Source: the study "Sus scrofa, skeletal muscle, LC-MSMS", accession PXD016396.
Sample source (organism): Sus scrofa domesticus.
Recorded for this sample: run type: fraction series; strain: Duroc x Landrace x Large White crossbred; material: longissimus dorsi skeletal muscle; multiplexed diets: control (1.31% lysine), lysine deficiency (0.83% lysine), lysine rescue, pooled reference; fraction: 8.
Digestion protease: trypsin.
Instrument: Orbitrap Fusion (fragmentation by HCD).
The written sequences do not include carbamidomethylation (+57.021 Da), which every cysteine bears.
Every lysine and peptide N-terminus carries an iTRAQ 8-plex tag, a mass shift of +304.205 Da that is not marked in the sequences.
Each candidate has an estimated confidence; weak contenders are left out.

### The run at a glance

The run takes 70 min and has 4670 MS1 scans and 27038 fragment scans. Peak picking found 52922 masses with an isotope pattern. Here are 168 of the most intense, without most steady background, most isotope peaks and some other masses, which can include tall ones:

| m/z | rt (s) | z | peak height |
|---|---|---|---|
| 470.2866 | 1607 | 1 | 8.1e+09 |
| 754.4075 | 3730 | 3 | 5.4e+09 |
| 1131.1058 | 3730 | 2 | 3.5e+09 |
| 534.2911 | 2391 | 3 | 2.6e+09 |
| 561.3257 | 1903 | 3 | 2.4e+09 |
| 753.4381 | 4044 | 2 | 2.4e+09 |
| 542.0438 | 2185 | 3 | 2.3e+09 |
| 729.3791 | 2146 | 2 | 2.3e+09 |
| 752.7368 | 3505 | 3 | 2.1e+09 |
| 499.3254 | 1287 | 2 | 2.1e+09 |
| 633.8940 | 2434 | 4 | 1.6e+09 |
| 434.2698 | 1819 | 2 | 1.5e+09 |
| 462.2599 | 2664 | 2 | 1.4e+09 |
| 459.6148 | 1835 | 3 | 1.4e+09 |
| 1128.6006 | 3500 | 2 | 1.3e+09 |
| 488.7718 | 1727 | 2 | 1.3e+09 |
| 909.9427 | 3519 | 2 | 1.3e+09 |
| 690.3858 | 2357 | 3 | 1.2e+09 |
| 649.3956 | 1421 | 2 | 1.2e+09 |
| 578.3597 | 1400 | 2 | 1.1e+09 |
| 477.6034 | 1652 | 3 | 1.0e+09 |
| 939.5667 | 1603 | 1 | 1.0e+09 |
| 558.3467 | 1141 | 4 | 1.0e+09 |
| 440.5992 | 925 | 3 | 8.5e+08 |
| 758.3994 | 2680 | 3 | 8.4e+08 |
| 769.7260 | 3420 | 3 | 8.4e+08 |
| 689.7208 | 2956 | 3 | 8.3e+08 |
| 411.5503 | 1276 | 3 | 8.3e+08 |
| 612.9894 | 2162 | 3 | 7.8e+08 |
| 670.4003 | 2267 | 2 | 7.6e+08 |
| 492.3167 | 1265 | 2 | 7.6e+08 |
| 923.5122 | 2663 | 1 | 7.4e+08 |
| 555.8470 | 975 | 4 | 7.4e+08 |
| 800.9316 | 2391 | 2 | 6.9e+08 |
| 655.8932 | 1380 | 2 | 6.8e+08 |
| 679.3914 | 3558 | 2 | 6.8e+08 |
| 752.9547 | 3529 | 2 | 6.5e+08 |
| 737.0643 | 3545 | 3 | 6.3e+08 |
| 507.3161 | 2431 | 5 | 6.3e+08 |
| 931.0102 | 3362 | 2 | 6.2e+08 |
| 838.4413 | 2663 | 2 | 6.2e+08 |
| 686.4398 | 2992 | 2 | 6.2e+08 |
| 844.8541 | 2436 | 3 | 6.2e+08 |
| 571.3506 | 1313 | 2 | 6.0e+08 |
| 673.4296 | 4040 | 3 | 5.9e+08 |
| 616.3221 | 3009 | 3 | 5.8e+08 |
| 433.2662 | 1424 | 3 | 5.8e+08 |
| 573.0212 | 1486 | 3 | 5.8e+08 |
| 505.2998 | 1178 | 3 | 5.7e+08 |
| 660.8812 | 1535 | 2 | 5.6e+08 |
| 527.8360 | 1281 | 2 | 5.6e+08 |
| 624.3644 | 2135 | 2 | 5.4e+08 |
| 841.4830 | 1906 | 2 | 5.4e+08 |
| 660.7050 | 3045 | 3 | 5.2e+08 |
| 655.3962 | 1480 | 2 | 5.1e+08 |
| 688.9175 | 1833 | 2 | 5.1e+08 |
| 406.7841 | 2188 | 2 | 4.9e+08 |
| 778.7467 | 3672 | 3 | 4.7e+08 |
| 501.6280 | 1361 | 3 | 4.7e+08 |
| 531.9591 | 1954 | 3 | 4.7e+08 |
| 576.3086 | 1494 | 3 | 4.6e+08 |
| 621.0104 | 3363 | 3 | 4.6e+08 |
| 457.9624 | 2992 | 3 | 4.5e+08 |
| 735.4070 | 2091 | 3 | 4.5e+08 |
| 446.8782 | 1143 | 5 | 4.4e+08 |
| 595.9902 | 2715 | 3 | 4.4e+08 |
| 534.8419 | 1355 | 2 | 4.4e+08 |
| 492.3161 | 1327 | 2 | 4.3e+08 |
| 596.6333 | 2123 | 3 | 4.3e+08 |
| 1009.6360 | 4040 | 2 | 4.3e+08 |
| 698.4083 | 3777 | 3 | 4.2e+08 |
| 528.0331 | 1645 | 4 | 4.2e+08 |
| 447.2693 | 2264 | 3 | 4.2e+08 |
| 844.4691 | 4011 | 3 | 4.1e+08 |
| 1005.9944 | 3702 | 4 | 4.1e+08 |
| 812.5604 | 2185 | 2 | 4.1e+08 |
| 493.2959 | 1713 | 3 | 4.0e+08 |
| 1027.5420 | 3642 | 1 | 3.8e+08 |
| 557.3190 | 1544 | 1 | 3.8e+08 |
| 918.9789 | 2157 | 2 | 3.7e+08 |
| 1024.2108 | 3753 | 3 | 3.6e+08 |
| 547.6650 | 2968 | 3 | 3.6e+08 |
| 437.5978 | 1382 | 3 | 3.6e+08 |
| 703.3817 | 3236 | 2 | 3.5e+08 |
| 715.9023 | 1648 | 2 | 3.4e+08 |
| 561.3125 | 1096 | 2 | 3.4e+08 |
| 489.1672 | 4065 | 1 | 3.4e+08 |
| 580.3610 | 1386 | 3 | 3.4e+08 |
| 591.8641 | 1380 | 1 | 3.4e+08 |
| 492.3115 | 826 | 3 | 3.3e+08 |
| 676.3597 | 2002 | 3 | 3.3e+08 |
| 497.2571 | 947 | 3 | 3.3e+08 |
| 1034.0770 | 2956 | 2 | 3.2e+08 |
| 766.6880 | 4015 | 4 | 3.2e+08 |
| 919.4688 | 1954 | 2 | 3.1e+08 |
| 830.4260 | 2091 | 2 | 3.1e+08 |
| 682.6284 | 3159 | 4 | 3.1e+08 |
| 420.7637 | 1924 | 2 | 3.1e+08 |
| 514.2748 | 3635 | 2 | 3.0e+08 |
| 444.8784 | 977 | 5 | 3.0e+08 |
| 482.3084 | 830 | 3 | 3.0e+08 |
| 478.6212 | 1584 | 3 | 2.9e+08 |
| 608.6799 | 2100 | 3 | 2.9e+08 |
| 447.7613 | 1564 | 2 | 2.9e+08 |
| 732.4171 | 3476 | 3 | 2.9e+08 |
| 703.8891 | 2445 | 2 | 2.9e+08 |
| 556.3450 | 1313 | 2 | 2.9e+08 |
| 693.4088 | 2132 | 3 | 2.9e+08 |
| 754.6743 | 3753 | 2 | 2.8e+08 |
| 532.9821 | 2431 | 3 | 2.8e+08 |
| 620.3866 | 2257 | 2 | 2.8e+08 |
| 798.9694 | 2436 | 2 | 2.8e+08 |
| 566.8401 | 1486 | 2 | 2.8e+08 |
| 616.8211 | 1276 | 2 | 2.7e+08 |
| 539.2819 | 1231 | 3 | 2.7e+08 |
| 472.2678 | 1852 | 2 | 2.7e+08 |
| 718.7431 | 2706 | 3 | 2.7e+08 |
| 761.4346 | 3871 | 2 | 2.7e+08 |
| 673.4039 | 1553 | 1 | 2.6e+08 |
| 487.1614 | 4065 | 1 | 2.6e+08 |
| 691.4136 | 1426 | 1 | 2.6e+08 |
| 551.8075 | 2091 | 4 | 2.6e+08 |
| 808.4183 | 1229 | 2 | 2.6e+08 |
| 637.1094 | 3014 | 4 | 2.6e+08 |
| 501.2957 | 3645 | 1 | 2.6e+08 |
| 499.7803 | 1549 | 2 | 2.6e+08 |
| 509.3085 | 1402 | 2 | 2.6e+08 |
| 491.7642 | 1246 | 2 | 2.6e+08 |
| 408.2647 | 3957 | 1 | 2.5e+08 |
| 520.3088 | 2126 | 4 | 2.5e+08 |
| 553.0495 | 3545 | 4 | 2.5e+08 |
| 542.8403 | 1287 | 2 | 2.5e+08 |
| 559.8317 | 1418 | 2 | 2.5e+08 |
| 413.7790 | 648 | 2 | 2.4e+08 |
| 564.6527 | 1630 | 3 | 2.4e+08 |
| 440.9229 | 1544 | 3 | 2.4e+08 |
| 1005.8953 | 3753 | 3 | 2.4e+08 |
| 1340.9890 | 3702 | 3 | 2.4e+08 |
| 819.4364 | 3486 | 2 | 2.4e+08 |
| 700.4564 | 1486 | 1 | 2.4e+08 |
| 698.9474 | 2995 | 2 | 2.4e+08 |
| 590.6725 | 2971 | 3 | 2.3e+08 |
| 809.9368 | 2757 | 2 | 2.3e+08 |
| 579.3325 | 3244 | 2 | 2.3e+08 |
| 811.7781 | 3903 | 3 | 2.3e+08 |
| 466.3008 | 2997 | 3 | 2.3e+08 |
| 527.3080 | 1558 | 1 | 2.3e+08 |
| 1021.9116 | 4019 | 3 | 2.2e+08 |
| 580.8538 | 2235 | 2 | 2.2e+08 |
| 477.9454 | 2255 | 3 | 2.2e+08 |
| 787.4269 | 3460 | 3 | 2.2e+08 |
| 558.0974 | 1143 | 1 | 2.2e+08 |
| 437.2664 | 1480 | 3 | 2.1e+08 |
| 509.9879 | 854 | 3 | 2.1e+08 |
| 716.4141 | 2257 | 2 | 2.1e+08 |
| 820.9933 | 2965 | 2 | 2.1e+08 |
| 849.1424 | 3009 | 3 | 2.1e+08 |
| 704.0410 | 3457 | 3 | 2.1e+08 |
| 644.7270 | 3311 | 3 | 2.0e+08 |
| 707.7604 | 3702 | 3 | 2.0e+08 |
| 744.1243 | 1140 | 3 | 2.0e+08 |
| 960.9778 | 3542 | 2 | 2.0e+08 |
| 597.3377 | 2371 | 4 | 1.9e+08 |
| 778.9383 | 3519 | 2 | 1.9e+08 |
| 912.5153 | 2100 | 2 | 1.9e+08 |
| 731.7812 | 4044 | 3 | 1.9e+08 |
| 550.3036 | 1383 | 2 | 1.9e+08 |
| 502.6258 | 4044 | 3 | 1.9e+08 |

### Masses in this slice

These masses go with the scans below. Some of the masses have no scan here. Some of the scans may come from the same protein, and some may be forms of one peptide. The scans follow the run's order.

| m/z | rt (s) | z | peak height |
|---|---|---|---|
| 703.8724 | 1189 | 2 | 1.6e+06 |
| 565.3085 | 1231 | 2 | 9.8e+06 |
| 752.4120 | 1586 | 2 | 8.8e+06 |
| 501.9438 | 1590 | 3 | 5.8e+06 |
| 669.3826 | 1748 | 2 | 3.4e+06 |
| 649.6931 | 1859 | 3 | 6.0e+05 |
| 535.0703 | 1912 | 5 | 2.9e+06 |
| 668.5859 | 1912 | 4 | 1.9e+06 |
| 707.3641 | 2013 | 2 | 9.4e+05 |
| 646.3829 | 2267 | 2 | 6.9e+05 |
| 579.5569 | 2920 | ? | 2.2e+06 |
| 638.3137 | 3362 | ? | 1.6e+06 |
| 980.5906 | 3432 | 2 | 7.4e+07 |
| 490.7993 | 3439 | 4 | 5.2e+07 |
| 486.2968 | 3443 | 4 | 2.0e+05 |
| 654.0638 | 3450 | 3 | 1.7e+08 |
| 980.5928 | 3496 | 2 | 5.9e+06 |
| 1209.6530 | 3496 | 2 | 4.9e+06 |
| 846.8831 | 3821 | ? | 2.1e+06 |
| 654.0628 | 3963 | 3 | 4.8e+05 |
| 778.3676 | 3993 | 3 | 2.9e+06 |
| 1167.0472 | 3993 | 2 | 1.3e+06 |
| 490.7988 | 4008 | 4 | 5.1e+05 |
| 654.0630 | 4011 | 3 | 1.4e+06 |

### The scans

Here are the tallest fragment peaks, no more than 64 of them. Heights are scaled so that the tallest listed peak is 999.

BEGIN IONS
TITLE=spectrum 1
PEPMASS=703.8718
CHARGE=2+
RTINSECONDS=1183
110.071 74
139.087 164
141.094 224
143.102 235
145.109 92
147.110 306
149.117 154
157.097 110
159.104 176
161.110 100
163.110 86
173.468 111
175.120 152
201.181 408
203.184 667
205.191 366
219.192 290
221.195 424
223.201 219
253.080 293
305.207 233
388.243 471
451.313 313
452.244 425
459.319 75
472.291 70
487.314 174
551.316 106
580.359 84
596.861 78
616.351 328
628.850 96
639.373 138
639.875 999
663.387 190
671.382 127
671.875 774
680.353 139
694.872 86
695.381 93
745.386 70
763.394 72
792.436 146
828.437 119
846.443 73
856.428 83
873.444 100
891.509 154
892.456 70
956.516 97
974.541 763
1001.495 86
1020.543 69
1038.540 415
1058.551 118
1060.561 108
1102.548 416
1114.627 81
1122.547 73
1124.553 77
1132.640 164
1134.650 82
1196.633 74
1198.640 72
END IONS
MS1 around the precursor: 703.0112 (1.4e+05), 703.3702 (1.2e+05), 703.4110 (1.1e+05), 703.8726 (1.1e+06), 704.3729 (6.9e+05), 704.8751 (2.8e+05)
Best match: TQQEGSPISR (85%)
Protein: Small ribosomal subunit protein mS23 (A0A8D0PQY7)
Ions assigned: {"y1": 175.120, "y4": 472.291, "y6": 616.351, "y7": 745.386, "y8": 873.444, "y9": 1001.495, "y8-NH3": 856.428, "precursor-H2O++": 694.872, "precursor-NH3++": 695.381}

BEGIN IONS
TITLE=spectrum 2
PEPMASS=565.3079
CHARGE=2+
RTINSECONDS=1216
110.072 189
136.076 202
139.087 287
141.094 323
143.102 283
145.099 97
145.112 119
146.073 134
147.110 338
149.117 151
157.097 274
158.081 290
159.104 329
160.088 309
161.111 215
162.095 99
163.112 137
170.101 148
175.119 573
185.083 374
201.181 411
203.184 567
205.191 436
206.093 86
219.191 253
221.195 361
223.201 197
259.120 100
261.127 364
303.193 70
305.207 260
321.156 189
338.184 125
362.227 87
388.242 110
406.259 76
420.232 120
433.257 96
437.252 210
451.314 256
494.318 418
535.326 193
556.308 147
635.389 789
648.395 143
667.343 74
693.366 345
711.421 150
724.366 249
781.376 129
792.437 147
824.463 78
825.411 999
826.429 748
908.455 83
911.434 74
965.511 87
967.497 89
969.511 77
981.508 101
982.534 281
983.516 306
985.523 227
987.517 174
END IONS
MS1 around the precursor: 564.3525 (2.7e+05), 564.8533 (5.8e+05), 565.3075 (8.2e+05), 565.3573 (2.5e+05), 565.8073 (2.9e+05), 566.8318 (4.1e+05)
Best match: TGTEVYR (95%)
Protein: Platelet glycoprotein 4 (CD36, A0A0B8RW07)
Ions assigned: {"y1": 175.119, "y2": 338.184, "y3": 437.252, "y5": 667.343, "y6": 724.366, "b1": 406.259, "b4": 693.366, "b5": 792.437, "y2-NH3": 321.156, "y3-NH3": 420.232, "precursor-H2O++": 556.308, "immonium Y": 136.076}

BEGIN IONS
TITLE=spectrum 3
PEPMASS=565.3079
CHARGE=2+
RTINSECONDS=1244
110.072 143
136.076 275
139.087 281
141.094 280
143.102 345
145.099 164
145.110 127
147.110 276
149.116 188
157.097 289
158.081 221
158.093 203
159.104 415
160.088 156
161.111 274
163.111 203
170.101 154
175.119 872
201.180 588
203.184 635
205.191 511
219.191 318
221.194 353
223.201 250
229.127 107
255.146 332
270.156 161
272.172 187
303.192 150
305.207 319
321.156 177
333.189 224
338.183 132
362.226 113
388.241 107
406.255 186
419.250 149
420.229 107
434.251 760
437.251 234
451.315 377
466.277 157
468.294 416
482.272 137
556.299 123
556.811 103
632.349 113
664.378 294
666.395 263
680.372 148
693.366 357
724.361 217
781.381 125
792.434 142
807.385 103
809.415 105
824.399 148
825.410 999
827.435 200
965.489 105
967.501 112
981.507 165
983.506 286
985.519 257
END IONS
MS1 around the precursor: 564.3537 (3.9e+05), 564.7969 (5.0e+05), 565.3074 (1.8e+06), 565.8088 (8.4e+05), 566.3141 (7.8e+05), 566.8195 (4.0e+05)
The same precursor as scan 2 and at about the same time. Shared peaks include that scan's b1, b4, b5, y1, y2, y3 and y6.
Best match: TGTEVYR (85%)
Protein: Platelet glycoprotein 4 (CD36, A0A0B8RW07)
Ions assigned: {"y1": 175.119, "y2": 338.183, "y3": 437.251, "y6": 724.361, "b1": 406.255, "b4": 693.366, "b5": 792.434, "y1-NH3": 158.093, "y2-NH3": 321.156, "y3-NH3": 420.229, "precursor-H2O++": 556.299, "immonium Y": 136.076}

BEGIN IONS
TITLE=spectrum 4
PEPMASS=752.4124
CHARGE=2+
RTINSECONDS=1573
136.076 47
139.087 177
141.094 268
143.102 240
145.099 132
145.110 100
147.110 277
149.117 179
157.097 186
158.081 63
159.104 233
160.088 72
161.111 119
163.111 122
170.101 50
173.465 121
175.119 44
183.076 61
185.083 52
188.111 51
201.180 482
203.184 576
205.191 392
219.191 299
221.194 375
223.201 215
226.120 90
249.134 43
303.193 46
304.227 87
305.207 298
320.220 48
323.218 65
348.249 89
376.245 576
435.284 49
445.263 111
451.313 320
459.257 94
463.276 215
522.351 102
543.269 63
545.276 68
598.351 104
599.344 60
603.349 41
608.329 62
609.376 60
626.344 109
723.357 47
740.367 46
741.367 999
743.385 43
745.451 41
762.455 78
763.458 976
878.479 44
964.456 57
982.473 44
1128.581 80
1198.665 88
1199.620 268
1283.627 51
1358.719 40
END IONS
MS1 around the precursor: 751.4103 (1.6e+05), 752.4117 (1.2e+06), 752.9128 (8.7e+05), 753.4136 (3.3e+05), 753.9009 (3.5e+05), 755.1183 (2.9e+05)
Best match: ASYDPGSAK (99%)
Protein: Carbonic anhydrase 3 (CA3, Q5S1S4)
Ions assigned: {"y1": 451.313, "y2": 522.351, "y3": 609.376, "y5": 763.458, "y6": 878.479, "y8": 1128.581, "b1": 376.245, "b2": 463.276, "b3": 626.344, "b4": 741.367, "b7": 982.473, "y5-H2O": 745.451, "b2-H2O": 445.263, "b3-H2O": 608.329, "b4-H2O": 723.357, "b7-H2O": 964.456, "a1": 348.249, "a2": 435.284, "a3": 598.351, "immonium Y": 136.076}

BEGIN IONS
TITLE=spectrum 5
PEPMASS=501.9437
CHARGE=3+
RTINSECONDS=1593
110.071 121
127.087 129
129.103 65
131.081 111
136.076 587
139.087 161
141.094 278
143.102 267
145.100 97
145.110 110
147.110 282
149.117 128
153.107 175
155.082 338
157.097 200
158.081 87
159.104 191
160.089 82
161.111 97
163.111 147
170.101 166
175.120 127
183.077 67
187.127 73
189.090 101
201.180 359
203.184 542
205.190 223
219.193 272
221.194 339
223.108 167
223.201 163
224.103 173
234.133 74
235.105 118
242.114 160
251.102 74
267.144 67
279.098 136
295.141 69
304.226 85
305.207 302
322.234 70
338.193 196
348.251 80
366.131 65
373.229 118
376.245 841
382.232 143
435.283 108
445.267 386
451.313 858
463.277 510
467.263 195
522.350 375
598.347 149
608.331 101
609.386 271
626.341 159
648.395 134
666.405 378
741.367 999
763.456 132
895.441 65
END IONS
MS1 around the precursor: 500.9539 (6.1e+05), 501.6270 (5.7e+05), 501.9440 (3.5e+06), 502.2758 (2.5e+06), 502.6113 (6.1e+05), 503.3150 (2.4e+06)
Same neutral mass as scan 4, at another charge and at about the same time. Recurring here: scan 4's b1, b2, b3, b4, y1, y2, y3 and y5.
Best match: ASYDPGSAK (99%)
Protein: Carbonic anhydrase 3 (CA3, Q5S1S4)
Ions assigned: {"y1": 451.313, "y2": 522.350, "y3": 609.386, "y4": 666.405, "y5": 763.456, "y5++": 382.232, "b1": 376.245, "b2": 463.277, "b3": 626.341, "b4": 741.367, "b6": 895.441, "y4-H2O": 648.395, "y5-H2O++": 373.229, "b2-H2O": 445.267, "b3-H2O": 608.331, "a1": 348.251, "a2": 435.283, "a3": 598.347, "internal-PG-CO": 127.087, "internal-PG": 155.082, "internal-SY-CO": 223.108, "internal-PGS-H2O": 224.103, "internal-PGS": 242.114, "internal-SY": 251.102, "internal-YD": 279.098, "immonium Y": 136.076}

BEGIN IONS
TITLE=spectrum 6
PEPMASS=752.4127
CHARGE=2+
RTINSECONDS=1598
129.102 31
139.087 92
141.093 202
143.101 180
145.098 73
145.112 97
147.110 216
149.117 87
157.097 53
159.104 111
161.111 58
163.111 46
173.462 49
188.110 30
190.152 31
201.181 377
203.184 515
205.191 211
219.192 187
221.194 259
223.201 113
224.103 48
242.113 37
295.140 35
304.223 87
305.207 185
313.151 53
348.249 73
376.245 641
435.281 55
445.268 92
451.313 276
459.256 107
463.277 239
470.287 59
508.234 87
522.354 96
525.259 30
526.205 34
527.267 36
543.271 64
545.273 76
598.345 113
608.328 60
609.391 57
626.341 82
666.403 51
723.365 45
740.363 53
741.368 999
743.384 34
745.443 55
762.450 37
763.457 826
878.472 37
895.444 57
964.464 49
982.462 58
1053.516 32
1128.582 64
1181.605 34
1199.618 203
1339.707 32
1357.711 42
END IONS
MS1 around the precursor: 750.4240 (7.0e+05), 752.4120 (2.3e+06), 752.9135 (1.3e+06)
The same precursor as scan 4 and at about the same time. Shared peaks include that scan's b4, b7, y1, y2, y3, y5, y6 and y8.
Best match: ASYDPGSAK (99%)
Protein: Carbonic anhydrase 3 (CA3, Q5S1S4)
Ions assigned: {"y1": 451.313, "y2": 522.354, "y3": 609.391, "y4": 666.403, "y5": 763.457, "y6": 878.472, "y8": 1128.582, "b1": 376.245, "b2": 463.277, "b3": 626.341, "b4": 741.368, "b6": 895.444, "b7": 982.462, "b8": 1053.516, "y5-H2O": 745.443, "b2-H2O": 445.268, "b3-H2O": 608.328, "b4-H2O": 723.365, "b7-H2O": 964.464, "a1": 348.249, "a2": 435.281, "a3": 598.345, "internal-PGS-H2O": 224.103, "internal-PGS": 242.113, "internal-PGSA": 313.151}

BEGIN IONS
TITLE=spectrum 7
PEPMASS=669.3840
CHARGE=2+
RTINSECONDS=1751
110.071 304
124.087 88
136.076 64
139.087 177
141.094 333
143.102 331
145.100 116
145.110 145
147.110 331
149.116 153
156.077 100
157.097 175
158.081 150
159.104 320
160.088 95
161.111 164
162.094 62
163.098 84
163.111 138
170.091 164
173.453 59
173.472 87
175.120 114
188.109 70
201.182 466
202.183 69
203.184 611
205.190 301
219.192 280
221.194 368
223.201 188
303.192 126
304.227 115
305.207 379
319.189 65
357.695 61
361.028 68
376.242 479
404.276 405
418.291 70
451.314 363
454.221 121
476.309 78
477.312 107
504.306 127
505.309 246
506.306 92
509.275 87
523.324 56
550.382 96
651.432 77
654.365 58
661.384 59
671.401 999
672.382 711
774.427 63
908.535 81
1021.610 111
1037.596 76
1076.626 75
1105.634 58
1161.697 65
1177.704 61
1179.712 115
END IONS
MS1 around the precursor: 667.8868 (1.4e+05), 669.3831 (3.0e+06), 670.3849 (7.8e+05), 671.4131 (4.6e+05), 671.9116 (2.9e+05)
Best match: no reliable match

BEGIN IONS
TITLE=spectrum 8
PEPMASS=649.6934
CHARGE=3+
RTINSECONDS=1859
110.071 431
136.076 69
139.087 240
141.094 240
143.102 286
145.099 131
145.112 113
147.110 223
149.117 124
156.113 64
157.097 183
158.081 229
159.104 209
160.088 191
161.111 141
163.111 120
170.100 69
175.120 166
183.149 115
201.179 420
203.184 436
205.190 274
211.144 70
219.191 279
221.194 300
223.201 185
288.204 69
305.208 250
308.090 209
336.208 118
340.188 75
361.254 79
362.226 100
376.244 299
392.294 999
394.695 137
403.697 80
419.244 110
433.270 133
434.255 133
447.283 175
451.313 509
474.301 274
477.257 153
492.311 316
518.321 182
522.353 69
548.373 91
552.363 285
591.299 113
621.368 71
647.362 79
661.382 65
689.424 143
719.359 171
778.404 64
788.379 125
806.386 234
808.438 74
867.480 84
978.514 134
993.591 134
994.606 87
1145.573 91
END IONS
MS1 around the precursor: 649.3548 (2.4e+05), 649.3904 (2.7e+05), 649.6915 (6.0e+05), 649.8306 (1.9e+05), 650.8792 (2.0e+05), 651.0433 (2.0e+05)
Best match: GDNQSPIELHTK (99%)
Protein: Carbonic anhydrase 3 (CA3, Q5S1S4)
Ions assigned: {"y1": 451.313, "y2": 552.363, "y3": 689.424, "b1": 362.226, "b2": 477.257, "b3": 591.299, "b4": 719.359, "b5": 806.386, "b8": 1145.573, "y3-H2O++": 336.208, "b5-H2O": 788.379, "immonium H": 110.071}

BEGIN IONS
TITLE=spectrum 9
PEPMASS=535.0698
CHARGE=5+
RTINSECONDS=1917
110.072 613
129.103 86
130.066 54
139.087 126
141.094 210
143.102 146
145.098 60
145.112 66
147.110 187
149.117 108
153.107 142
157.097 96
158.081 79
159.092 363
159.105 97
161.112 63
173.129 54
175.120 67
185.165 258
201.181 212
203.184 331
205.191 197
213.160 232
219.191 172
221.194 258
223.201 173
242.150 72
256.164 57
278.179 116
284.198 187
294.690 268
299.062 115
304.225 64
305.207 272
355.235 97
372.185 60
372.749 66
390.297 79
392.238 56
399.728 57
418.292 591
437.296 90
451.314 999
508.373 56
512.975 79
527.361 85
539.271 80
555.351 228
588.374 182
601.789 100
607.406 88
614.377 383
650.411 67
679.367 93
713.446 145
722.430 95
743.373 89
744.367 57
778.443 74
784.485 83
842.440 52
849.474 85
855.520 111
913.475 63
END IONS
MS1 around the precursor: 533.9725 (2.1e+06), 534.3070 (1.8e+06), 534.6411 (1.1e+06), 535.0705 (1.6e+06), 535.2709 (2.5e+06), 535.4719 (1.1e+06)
Best match: LHWGSSDDHGSEHTVDGVK (85%)
Protein: Carbonic anhydrase 3 (CA3, Q5S1S4)
Ions assigned: {"y1": 451.314, "y3": 607.406, "y4": 722.430, "b1": 418.292, "b2": 555.351, "b2++": 278.179, "b4++": 399.728, "b8++": 601.789, "a1": 390.297, "a2": 527.361, "immonium H": 110.072, "immonium W": 159.092, "tag ion": 305.207}

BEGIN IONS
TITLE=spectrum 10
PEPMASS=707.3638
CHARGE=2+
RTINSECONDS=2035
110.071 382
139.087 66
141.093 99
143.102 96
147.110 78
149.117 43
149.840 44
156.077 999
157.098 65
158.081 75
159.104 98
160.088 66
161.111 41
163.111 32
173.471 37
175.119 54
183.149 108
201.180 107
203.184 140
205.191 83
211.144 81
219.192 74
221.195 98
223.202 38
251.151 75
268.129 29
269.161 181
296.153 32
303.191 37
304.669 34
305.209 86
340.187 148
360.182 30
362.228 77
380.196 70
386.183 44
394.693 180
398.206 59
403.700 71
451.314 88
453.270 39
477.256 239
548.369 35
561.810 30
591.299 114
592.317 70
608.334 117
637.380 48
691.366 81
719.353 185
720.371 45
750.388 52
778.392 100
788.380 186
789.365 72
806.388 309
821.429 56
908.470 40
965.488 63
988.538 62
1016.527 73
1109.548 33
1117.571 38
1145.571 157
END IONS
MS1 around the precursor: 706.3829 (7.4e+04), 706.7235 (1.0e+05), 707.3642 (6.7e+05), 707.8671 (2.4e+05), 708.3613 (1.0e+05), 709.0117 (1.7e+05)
Relative to scan 8, the neutral mass is about 533.35 Da lighter. Shared peaks include scan 8's b1, b2, b3, b4, b5 and b8. Moved by the same mass: that scan's y3 to 156.077 (y1 here).
Best match: GDNQSPIELH (99%)
Protein: Carbonic anhydrase 3 (CA3, Q5S1S4)
Ions assigned: {"y1": 156.077, "y2": 269.161, "y3": 398.206, "y5": 608.334, "y5++": 304.669, "b1": 362.228, "b2": 477.256, "b3": 591.299, "b4": 719.353, "b5": 806.388, "b7": 1016.527, "b8": 1145.571, "y2-H2O": 251.151, "y3-H2O": 380.196, "y7-NH3++": 403.700, "b5-H2O": 788.380, "b5-NH3": 789.365, "a4": 691.366, "a5": 778.392, "a8": 1117.571, "internal-PI-CO": 183.149, "internal-PI": 211.144, "internal-PIEL": 453.270, "immonium H": 110.071, "tag ion": 305.209}

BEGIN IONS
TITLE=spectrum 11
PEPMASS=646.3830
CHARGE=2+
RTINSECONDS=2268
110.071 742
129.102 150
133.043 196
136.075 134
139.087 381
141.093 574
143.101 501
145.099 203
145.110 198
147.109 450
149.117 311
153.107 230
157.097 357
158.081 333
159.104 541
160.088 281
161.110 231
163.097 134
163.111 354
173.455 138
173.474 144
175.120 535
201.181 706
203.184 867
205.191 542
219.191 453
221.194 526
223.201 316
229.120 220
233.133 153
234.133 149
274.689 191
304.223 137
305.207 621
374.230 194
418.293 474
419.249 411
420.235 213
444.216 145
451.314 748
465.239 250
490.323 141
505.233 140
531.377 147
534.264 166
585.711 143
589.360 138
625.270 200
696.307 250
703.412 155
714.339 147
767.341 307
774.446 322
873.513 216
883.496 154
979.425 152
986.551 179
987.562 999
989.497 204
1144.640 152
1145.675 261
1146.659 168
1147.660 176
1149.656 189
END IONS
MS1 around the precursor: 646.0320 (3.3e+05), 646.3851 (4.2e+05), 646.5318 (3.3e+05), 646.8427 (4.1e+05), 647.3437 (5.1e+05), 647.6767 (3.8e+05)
Best match: NVASQLSIR (90%)
Protein: Large ribosomal subunit protein mL45 (MRPL45, A0A4X1UI10)
Ions assigned: {"y1": 175.120, "y6": 703.412, "y7": 774.446, "y8": 873.513, "b1": 419.249, "b3": 589.360, "b7-H2O": 986.551, "a2": 490.323}

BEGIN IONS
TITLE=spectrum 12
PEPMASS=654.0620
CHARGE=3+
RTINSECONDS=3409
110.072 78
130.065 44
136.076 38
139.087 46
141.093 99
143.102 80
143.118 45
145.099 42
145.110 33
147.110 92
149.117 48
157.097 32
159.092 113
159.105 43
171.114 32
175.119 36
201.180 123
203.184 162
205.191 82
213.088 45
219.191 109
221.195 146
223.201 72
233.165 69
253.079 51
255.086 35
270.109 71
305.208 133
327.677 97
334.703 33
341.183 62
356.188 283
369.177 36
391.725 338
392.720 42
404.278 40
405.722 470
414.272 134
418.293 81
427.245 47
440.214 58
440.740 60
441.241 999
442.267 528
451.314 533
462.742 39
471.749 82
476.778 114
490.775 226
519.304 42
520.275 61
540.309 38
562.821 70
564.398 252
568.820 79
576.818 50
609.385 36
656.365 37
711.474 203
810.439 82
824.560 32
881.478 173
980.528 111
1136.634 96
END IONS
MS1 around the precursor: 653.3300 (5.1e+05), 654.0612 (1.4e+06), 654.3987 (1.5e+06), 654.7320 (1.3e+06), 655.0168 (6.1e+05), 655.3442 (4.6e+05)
Best match: HPDGVAVVGIFLK (99%)
Protein: Carbonic anhydrase 3 (CA3, Q5S1S4)
Ions assigned: {"y1": 451.314, "y2": 564.398, "y3": 711.474, "y4": 824.560, "b1": 442.267, "b3++": 327.677, "b4++": 356.188, "b5": 810.439, "b5++": 405.722, "b6": 881.478, "b6++": 441.241, "b7": 980.528, "b7++": 490.775, "b8++": 540.309, "b9": 1136.634, "b9++": 568.820, "a1": 414.272, "internal-VA-CO": 143.118, "internal-GV": 157.097, "internal-VA": 171.114, "internal-PD": 213.088, "internal-PDG": 270.109, "internal-PDGV": 369.177, "internal-PDGVA": 440.214, "immonium H": 110.072}

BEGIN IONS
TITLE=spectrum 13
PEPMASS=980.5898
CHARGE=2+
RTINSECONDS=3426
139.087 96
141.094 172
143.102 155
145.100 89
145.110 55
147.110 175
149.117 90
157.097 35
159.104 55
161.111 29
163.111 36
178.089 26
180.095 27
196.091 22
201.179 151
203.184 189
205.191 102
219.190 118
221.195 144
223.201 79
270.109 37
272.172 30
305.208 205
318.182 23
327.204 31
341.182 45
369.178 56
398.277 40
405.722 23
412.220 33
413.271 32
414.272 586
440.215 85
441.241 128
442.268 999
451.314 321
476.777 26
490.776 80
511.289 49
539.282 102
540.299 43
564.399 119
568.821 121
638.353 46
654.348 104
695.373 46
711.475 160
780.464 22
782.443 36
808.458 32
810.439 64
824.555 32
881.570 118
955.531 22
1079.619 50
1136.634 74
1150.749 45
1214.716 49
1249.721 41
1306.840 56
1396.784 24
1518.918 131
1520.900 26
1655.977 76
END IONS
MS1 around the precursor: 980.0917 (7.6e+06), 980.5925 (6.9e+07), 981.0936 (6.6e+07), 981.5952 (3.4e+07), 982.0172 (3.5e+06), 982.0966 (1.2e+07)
Same neutral mass as scan 12, at another charge and at about the same time. Shared peaks include scan 12's b6++, b7++, b9, b9++, y1, y2, y3 and y4.
Best match: HPDGVAVVGIFLK (99%)
Protein: Carbonic anhydrase 3 (CA3, Q5S1S4)
Ions assigned: {"y1": 451.314, "y2": 564.399, "y3": 711.475, "y4": 824.555, "y5": 881.570, "y8": 1150.749, "y10": 1306.840, "y12": 1518.918, "b1": 442.268, "b3": 654.348, "b5": 810.439, "b6++": 441.241, "b7++": 490.776, "b8": 1079.619, "b9": 1136.634, "b9++": 568.821, "b10": 1249.721, "b11": 1396.784, "a1": 414.272, "a5": 782.443, "internal-GV": 157.097, "internal-PDG": 270.109, "internal-GIF": 318.182, "internal-GVAV": 327.204, "internal-PDGV": 369.178, "internal-PDGVA": 440.215, "internal-PDGVAV": 539.282}

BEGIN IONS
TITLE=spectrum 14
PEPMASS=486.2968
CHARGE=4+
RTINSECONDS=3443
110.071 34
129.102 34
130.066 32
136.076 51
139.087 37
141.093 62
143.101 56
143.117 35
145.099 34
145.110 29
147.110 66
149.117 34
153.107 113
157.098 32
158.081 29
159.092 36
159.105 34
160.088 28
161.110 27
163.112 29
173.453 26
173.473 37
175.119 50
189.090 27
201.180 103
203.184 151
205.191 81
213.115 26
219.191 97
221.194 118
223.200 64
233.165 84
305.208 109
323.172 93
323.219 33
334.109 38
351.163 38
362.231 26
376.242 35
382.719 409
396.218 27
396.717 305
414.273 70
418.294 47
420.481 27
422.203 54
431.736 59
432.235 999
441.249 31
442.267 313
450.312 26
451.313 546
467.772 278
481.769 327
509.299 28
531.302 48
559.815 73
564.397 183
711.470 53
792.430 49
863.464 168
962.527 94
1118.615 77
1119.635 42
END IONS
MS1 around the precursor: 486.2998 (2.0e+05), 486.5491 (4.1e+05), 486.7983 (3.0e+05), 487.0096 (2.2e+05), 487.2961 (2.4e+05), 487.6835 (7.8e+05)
Against scan 12, the neutral mass is about 18.01 Da lighter. Recurring here: scan 12's b1, y1, y2 and y3. Moved by the same mass, divided by the ion's charge: scan 12's b5 to 792.430, b5++ to 396.717, b6 to 863.464, b6++ to 432.235, b7 to 962.527.
Best match: HPD(-h2o)GVAVVGIFLK (85%)
Protein: Carbonic anhydrase 3 (CA3, Q5S1S4)
Ions assigned: {"y1": 451.313, "y2": 564.397, "y3": 711.470, "b1": 442.267, "b5": 792.430, "b5++": 396.717, "b6": 863.464, "b6++": 432.235, "b7": 962.527, "b7++": 481.769, "b8++": 531.302, "b9": 1118.615, "b9++": 559.815, "a1": 414.273, "internal-GV-CO": 129.102, "internal-GV": 157.098, "internal-PD(-h2o)GV": 351.163, "internal-PD(-h2o)GVA": 422.203, "immonium H": 110.071, "tag ion": 305.208}

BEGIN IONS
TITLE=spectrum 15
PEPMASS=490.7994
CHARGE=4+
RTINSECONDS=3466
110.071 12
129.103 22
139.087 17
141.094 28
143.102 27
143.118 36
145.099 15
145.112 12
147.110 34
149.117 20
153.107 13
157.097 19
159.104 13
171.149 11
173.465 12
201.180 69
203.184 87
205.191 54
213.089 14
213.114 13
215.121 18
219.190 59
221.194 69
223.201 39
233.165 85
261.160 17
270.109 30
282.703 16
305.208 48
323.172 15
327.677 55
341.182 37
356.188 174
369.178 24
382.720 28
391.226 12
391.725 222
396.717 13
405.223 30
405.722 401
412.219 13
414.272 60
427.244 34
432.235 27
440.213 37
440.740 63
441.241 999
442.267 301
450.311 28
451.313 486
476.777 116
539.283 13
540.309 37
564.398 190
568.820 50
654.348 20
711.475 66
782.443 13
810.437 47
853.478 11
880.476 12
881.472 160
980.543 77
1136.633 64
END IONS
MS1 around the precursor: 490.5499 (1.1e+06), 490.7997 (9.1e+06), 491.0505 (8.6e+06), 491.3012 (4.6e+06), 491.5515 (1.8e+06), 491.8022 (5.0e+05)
The same neutral mass as scan 13, in a different charge state. Recurring here: that scan's b3, b5, b6++, b9, b9++, y1, y2 and y3.
Best match: HPDGVAVVGIFLK (99%)
Protein: Carbonic anhydrase 3 (CA3, Q5S1S4)
Ions assigned: {"y1": 451.313, "y2": 564.398, "y2++": 282.703, "y3": 711.475, "b1": 442.267, "b3": 654.348, "b3++": 327.677, "b4++": 356.188, "b5": 810.437, "b5++": 405.722, "b6": 881.472, "b6++": 441.241, "b7": 980.543, "b8++": 540.309, "b9": 1136.633, "b9++": 568.820, "b2-H2O++": 261.160, "b5-H2O++": 396.717, "b6-H2O++": 432.235, "a1": 414.272, "a5": 782.443, "a6": 853.478, "internal-GV-CO": 129.103, "internal-GV": 157.097, "internal-PDG": 270.109, "internal-PDGVA": 440.213, "internal-PDGVAV": 539.283, "immonium H": 110.071}

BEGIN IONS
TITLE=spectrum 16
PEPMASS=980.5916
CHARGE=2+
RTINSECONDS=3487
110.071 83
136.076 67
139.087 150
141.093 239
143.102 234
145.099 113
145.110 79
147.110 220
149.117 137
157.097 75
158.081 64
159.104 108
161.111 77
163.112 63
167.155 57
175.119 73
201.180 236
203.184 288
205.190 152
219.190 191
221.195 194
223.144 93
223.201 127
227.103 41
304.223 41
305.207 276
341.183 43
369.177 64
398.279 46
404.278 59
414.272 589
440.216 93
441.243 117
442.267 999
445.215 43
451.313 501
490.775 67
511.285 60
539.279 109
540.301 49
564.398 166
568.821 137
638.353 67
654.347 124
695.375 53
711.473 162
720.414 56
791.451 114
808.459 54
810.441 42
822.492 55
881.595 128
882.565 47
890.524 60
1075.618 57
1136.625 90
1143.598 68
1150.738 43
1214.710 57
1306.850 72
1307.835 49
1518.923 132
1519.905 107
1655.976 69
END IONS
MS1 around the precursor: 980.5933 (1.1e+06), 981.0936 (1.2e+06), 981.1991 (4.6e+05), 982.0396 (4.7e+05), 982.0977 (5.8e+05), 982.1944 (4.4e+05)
The same neutral mass as scan 15, in a different charge state and at about the same time. Recurring here: scan 15's b5, b6++, b8++, b9, b9++, y1, y2 and y3.
Best match: HPDGVAVVGIFLK (99%)
Protein: Carbonic anhydrase 3 (CA3, Q5S1S4)
Ions assigned: {"y1": 451.313, "y2": 564.398, "y3": 711.473, "y8": 1150.738, "y10": 1306.850, "y12": 1518.923, "b1": 442.267, "b3": 654.347, "b5": 810.441, "b6++": 441.243, "b7++": 490.775, "b8++": 540.301, "b9": 1136.625, "b9++": 568.821, "a1": 414.272, "internal-GV": 157.097, "internal-PDGV": 369.177, "internal-PDGVAV": 539.279, "immonium H": 110.071}

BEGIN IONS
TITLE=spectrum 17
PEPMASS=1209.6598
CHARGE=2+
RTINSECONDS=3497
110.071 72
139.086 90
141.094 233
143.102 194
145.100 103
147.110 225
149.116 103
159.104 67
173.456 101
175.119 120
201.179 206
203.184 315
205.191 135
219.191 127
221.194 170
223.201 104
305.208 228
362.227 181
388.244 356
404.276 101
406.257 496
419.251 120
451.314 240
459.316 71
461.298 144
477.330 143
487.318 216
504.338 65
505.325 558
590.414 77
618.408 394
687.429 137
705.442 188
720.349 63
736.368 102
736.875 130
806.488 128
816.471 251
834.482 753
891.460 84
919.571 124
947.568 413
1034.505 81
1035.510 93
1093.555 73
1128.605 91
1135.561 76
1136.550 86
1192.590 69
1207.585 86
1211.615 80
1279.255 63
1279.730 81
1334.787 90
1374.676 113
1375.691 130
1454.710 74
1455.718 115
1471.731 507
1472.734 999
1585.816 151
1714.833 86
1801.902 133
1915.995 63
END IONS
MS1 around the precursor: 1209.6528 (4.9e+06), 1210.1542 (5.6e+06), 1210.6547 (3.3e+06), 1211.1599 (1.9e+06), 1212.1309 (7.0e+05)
Best match: TVLSELPPAATGSGLATNVCR (90%)
Protein: Cullin associated and neddylation dissociated 2 (putative) (CAND2, A0A8D1LCC4)
Ions assigned: {"y1": 175.119, "y6": 720.349, "y10": 1034.505, "y11": 1135.561, "y14": 1374.676, "y15": 1471.731, "y15++": 736.368, "b1": 406.257, "b2": 505.325, "b3": 618.408, "b4": 705.442, "b5": 834.482, "b6": 947.568, "y15-NH3": 1454.710, "b2-H2O": 487.318, "b4-H2O": 687.429, "b5-H2O": 816.471, "a2": 477.330, "a3": 590.414, "a5": 806.488, "a6": 919.571, "y15++ isotope": 736.875, "y10 isotope": 1035.510, "y14 isotope": 1375.691, "y15-NH3 isotope": 1455.718}

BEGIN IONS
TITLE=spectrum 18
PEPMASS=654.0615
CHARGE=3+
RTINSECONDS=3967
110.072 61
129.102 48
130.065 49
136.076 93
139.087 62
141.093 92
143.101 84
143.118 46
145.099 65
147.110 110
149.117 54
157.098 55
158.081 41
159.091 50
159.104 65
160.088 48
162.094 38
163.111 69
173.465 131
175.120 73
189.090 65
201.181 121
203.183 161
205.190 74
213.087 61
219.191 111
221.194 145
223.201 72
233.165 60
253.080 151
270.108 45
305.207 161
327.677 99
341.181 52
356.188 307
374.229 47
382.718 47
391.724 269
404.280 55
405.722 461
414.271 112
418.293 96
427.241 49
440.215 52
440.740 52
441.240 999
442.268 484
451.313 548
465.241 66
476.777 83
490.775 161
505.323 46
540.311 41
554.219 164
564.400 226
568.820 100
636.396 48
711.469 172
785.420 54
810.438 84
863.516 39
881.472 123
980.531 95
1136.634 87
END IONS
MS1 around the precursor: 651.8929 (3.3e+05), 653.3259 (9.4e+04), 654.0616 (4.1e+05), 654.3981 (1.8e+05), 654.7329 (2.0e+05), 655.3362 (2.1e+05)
The same precursor as scan 12, but 9 min later. Shared peaks include that scan's b7, b7++, b8++, b9, b9++, y1, y2 and y3.
Best match: HPDGVAVVGIFLK (99%)
Protein: Carbonic anhydrase 3 (CA3, Q5S1S4)
Ions assigned: {"y1": 451.313, "y2": 564.400, "y3": 711.469, "b1": 442.268, "b3++": 327.677, "b4++": 356.188, "b5": 810.438, "b5++": 405.722, "b6": 881.472, "b6++": 441.240, "b7": 980.531, "b7++": 490.775, "b8++": 540.311, "b9": 1136.634, "b9++": 568.820, "a1": 414.271, "internal-GV-CO": 129.102, "internal-GV": 157.098, "internal-PD": 213.087, "internal-PDG": 270.108, "internal-PDGVA": 440.215, "immonium H": 110.072}

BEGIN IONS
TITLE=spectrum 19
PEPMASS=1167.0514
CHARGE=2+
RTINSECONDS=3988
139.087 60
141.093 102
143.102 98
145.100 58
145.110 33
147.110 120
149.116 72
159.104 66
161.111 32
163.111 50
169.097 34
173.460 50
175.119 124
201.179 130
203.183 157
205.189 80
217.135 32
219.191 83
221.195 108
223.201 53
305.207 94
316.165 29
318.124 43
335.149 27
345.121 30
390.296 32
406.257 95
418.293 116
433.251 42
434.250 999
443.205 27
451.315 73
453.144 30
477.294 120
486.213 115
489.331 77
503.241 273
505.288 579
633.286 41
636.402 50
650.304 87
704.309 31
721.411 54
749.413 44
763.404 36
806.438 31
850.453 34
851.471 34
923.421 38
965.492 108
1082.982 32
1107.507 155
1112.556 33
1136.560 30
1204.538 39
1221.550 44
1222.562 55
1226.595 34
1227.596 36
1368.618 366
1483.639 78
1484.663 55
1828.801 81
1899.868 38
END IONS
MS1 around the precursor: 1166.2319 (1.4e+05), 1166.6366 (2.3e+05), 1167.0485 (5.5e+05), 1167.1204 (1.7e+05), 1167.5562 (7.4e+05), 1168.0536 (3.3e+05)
Best match: EAPFTN(deam)FNPSCLFPACR (99%)
Protein: Carbonic anhydrase 3 (CA3, Q5S1S4)
Ions assigned: {"y1": 175.119, "y2": 335.149, "y4": 503.241, "y5": 650.304, "y6": 763.404, "y7": 923.421, "y9": 1107.507, "y10": 1221.550, "y11": 1368.618, "y12": 1483.639, "y15": 1828.801, "y16": 1899.868, "b1": 434.250, "b2": 505.288, "b4": 749.413, "b5": 850.453, "b6": 965.492, "b7": 1112.556, "b8": 1226.595, "y2-NH3": 318.124, "y4-NH3": 486.213, "y5-NH3": 633.286, "y10-NH3": 1204.538, "a1": 406.257, "a2": 477.294, "internal-AP": 169.097, "internal-APF": 316.165, "internal-PSC": 345.121, "y10 isotope": 1222.562, "b8 isotope": 1227.596}

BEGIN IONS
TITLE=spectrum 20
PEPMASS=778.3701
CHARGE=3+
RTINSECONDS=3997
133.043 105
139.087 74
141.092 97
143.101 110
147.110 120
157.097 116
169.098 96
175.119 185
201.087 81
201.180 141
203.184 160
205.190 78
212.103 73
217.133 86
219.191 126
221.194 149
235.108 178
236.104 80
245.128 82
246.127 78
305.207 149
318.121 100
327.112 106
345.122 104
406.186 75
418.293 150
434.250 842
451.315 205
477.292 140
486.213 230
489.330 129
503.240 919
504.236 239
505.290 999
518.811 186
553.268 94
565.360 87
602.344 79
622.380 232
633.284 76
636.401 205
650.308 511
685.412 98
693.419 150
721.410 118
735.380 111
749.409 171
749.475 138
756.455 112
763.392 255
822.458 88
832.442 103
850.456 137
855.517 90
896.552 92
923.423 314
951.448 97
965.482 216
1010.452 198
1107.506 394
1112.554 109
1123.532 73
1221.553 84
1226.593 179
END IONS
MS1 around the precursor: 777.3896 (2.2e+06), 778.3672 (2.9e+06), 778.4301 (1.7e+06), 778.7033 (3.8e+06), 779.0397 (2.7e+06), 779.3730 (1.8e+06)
Same neutral mass as scan 19, in a different charge state and at about the same time. Recurring here: that scan's b8, y1, y4, y5, y6, y7, y9 and y10.
Best match: EAPFTN(deam)FNPSCLFPACR (99%)
Protein: Carbonic anhydrase 3 (CA3, Q5S1S4)
Ions assigned: {"y1": 175.119, "y3": 406.186, "y4": 503.240, "y5": 650.308, "y6": 763.392, "y7": 923.423, "y8": 1010.452, "y9": 1107.506, "y10": 1221.553, "b1": 434.250, "b2": 505.290, "b3": 602.344, "b4": 749.409, "b5": 850.456, "b6": 965.482, "b7": 1112.554, "b8": 1226.593, "y2-NH3": 318.121, "y4-NH3": 486.213, "y5-NH3": 633.284, "b5-H2O": 832.442, "a2": 477.292, "internal-AP": 169.098, "internal-NP": 212.103, "internal-PF-CO": 217.133, "internal-PF": 245.128, "internal-PSC-H2O": 327.112, "internal-PSC": 345.122, "immonium C(cam)": 133.043}

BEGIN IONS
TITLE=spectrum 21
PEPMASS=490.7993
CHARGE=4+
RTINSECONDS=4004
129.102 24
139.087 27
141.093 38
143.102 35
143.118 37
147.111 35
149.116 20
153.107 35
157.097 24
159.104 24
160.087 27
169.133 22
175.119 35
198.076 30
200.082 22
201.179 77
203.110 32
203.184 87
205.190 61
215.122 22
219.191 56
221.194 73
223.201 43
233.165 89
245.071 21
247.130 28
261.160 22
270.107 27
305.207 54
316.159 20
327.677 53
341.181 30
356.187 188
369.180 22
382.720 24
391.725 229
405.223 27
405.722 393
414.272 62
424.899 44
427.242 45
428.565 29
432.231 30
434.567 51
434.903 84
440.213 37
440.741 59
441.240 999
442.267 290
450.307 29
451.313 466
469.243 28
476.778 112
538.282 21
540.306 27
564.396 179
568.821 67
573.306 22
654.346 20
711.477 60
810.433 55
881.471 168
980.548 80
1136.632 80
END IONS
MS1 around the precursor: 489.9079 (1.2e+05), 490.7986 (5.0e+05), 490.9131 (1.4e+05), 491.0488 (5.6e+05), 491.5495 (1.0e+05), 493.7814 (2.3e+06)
The same precursor as scan 15, but 9 min later. The peaks in common include scan 15's b6, b6++, b7, b8++, b9, b9++, y1 and y2.
Best match: HPDGVAVVGIFLK (99%)
Protein: Carbonic anhydrase 3 (CA3, Q5S1S4)
Ions assigned: {"y1": 451.313, "y2": 564.396, "b1": 442.267, "b3": 654.346, "b3++": 327.677, "b4++": 356.187, "b5": 810.433, "b5++": 405.722, "b6": 881.471, "b6++": 441.240, "b7": 980.548, "b8++": 540.306, "b9": 1136.632, "b9++": 568.821, "b2-H2O++": 261.160, "b6-H2O++": 432.231, "a1": 414.272, "internal-GV-CO": 129.102, "internal-GV": 157.097, "internal-PDG": 270.107, "internal-PDGVA": 440.213}

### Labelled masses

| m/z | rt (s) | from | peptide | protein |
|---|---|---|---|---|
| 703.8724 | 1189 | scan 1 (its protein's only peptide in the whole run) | TQQEGSPISR | Small ribosomal subunit protein mS23 (A0A8D0PQY7) (rests on one peptide) |
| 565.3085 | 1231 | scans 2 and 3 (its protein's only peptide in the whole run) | TGTEVYR | CD36 (rests on one peptide) |
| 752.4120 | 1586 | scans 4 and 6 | ASYDPGSAK | CA3 |
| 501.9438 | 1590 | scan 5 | ASYDPGSAK | CA3 |
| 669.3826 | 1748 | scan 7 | unlabelled | - |
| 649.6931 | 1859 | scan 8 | GDNQSPIELHTK | CA3 |
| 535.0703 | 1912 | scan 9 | LHWGSSDDHGSEHTVDGVK | CA3 |
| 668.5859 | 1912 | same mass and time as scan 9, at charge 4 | LHWGSSDDHGSEHTVDGVK | CA3 |
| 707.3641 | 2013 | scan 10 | GDNQSPIELH | CA3 |
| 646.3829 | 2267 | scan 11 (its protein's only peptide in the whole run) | NVASQLSIR | MRPL45 (rests on one peptide) |
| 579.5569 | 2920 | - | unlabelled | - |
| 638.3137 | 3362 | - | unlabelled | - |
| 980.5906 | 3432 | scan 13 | HPDGVAVVGIFLK | CA3 |
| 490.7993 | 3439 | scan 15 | HPDGVAVVGIFLK | CA3 |
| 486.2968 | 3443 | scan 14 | HPD(-h2o)GVAVVGIFLK | CA3 |
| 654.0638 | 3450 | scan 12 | HPDGVAVVGIFLK | CA3 |
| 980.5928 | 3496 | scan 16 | HPDGVAVVGIFLK | CA3 |
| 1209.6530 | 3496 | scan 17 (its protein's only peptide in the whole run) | TVLSELPPAATGSGLATNVCR | CAND2 (rests on one peptide) |
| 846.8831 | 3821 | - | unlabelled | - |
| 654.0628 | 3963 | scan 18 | HPDGVAVVGIFLK | CA3 |
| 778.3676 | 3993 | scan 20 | EAPFTN(deam)FNPSCLFPACR | CA3 |
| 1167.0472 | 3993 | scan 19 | EAPFTN(deam)FNPSCLFPACR | CA3 |
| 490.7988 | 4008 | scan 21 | HPDGVAVVGIFLK | CA3 |
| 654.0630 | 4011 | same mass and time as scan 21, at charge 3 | HPDGVAVVGIFLK | CA3 |

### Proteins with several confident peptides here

- Scans 4, 5, 6, 8, 9, 10, 12, 13, 14, 15, 16, 18, 19, 20 and 21: 6 peptides of Carbonic anhydrase 3 (CA3, Q5S1S4). These scans cover residues 25-36, 49-57, 95-113, 136-148 and 172-188 of its 260 residues.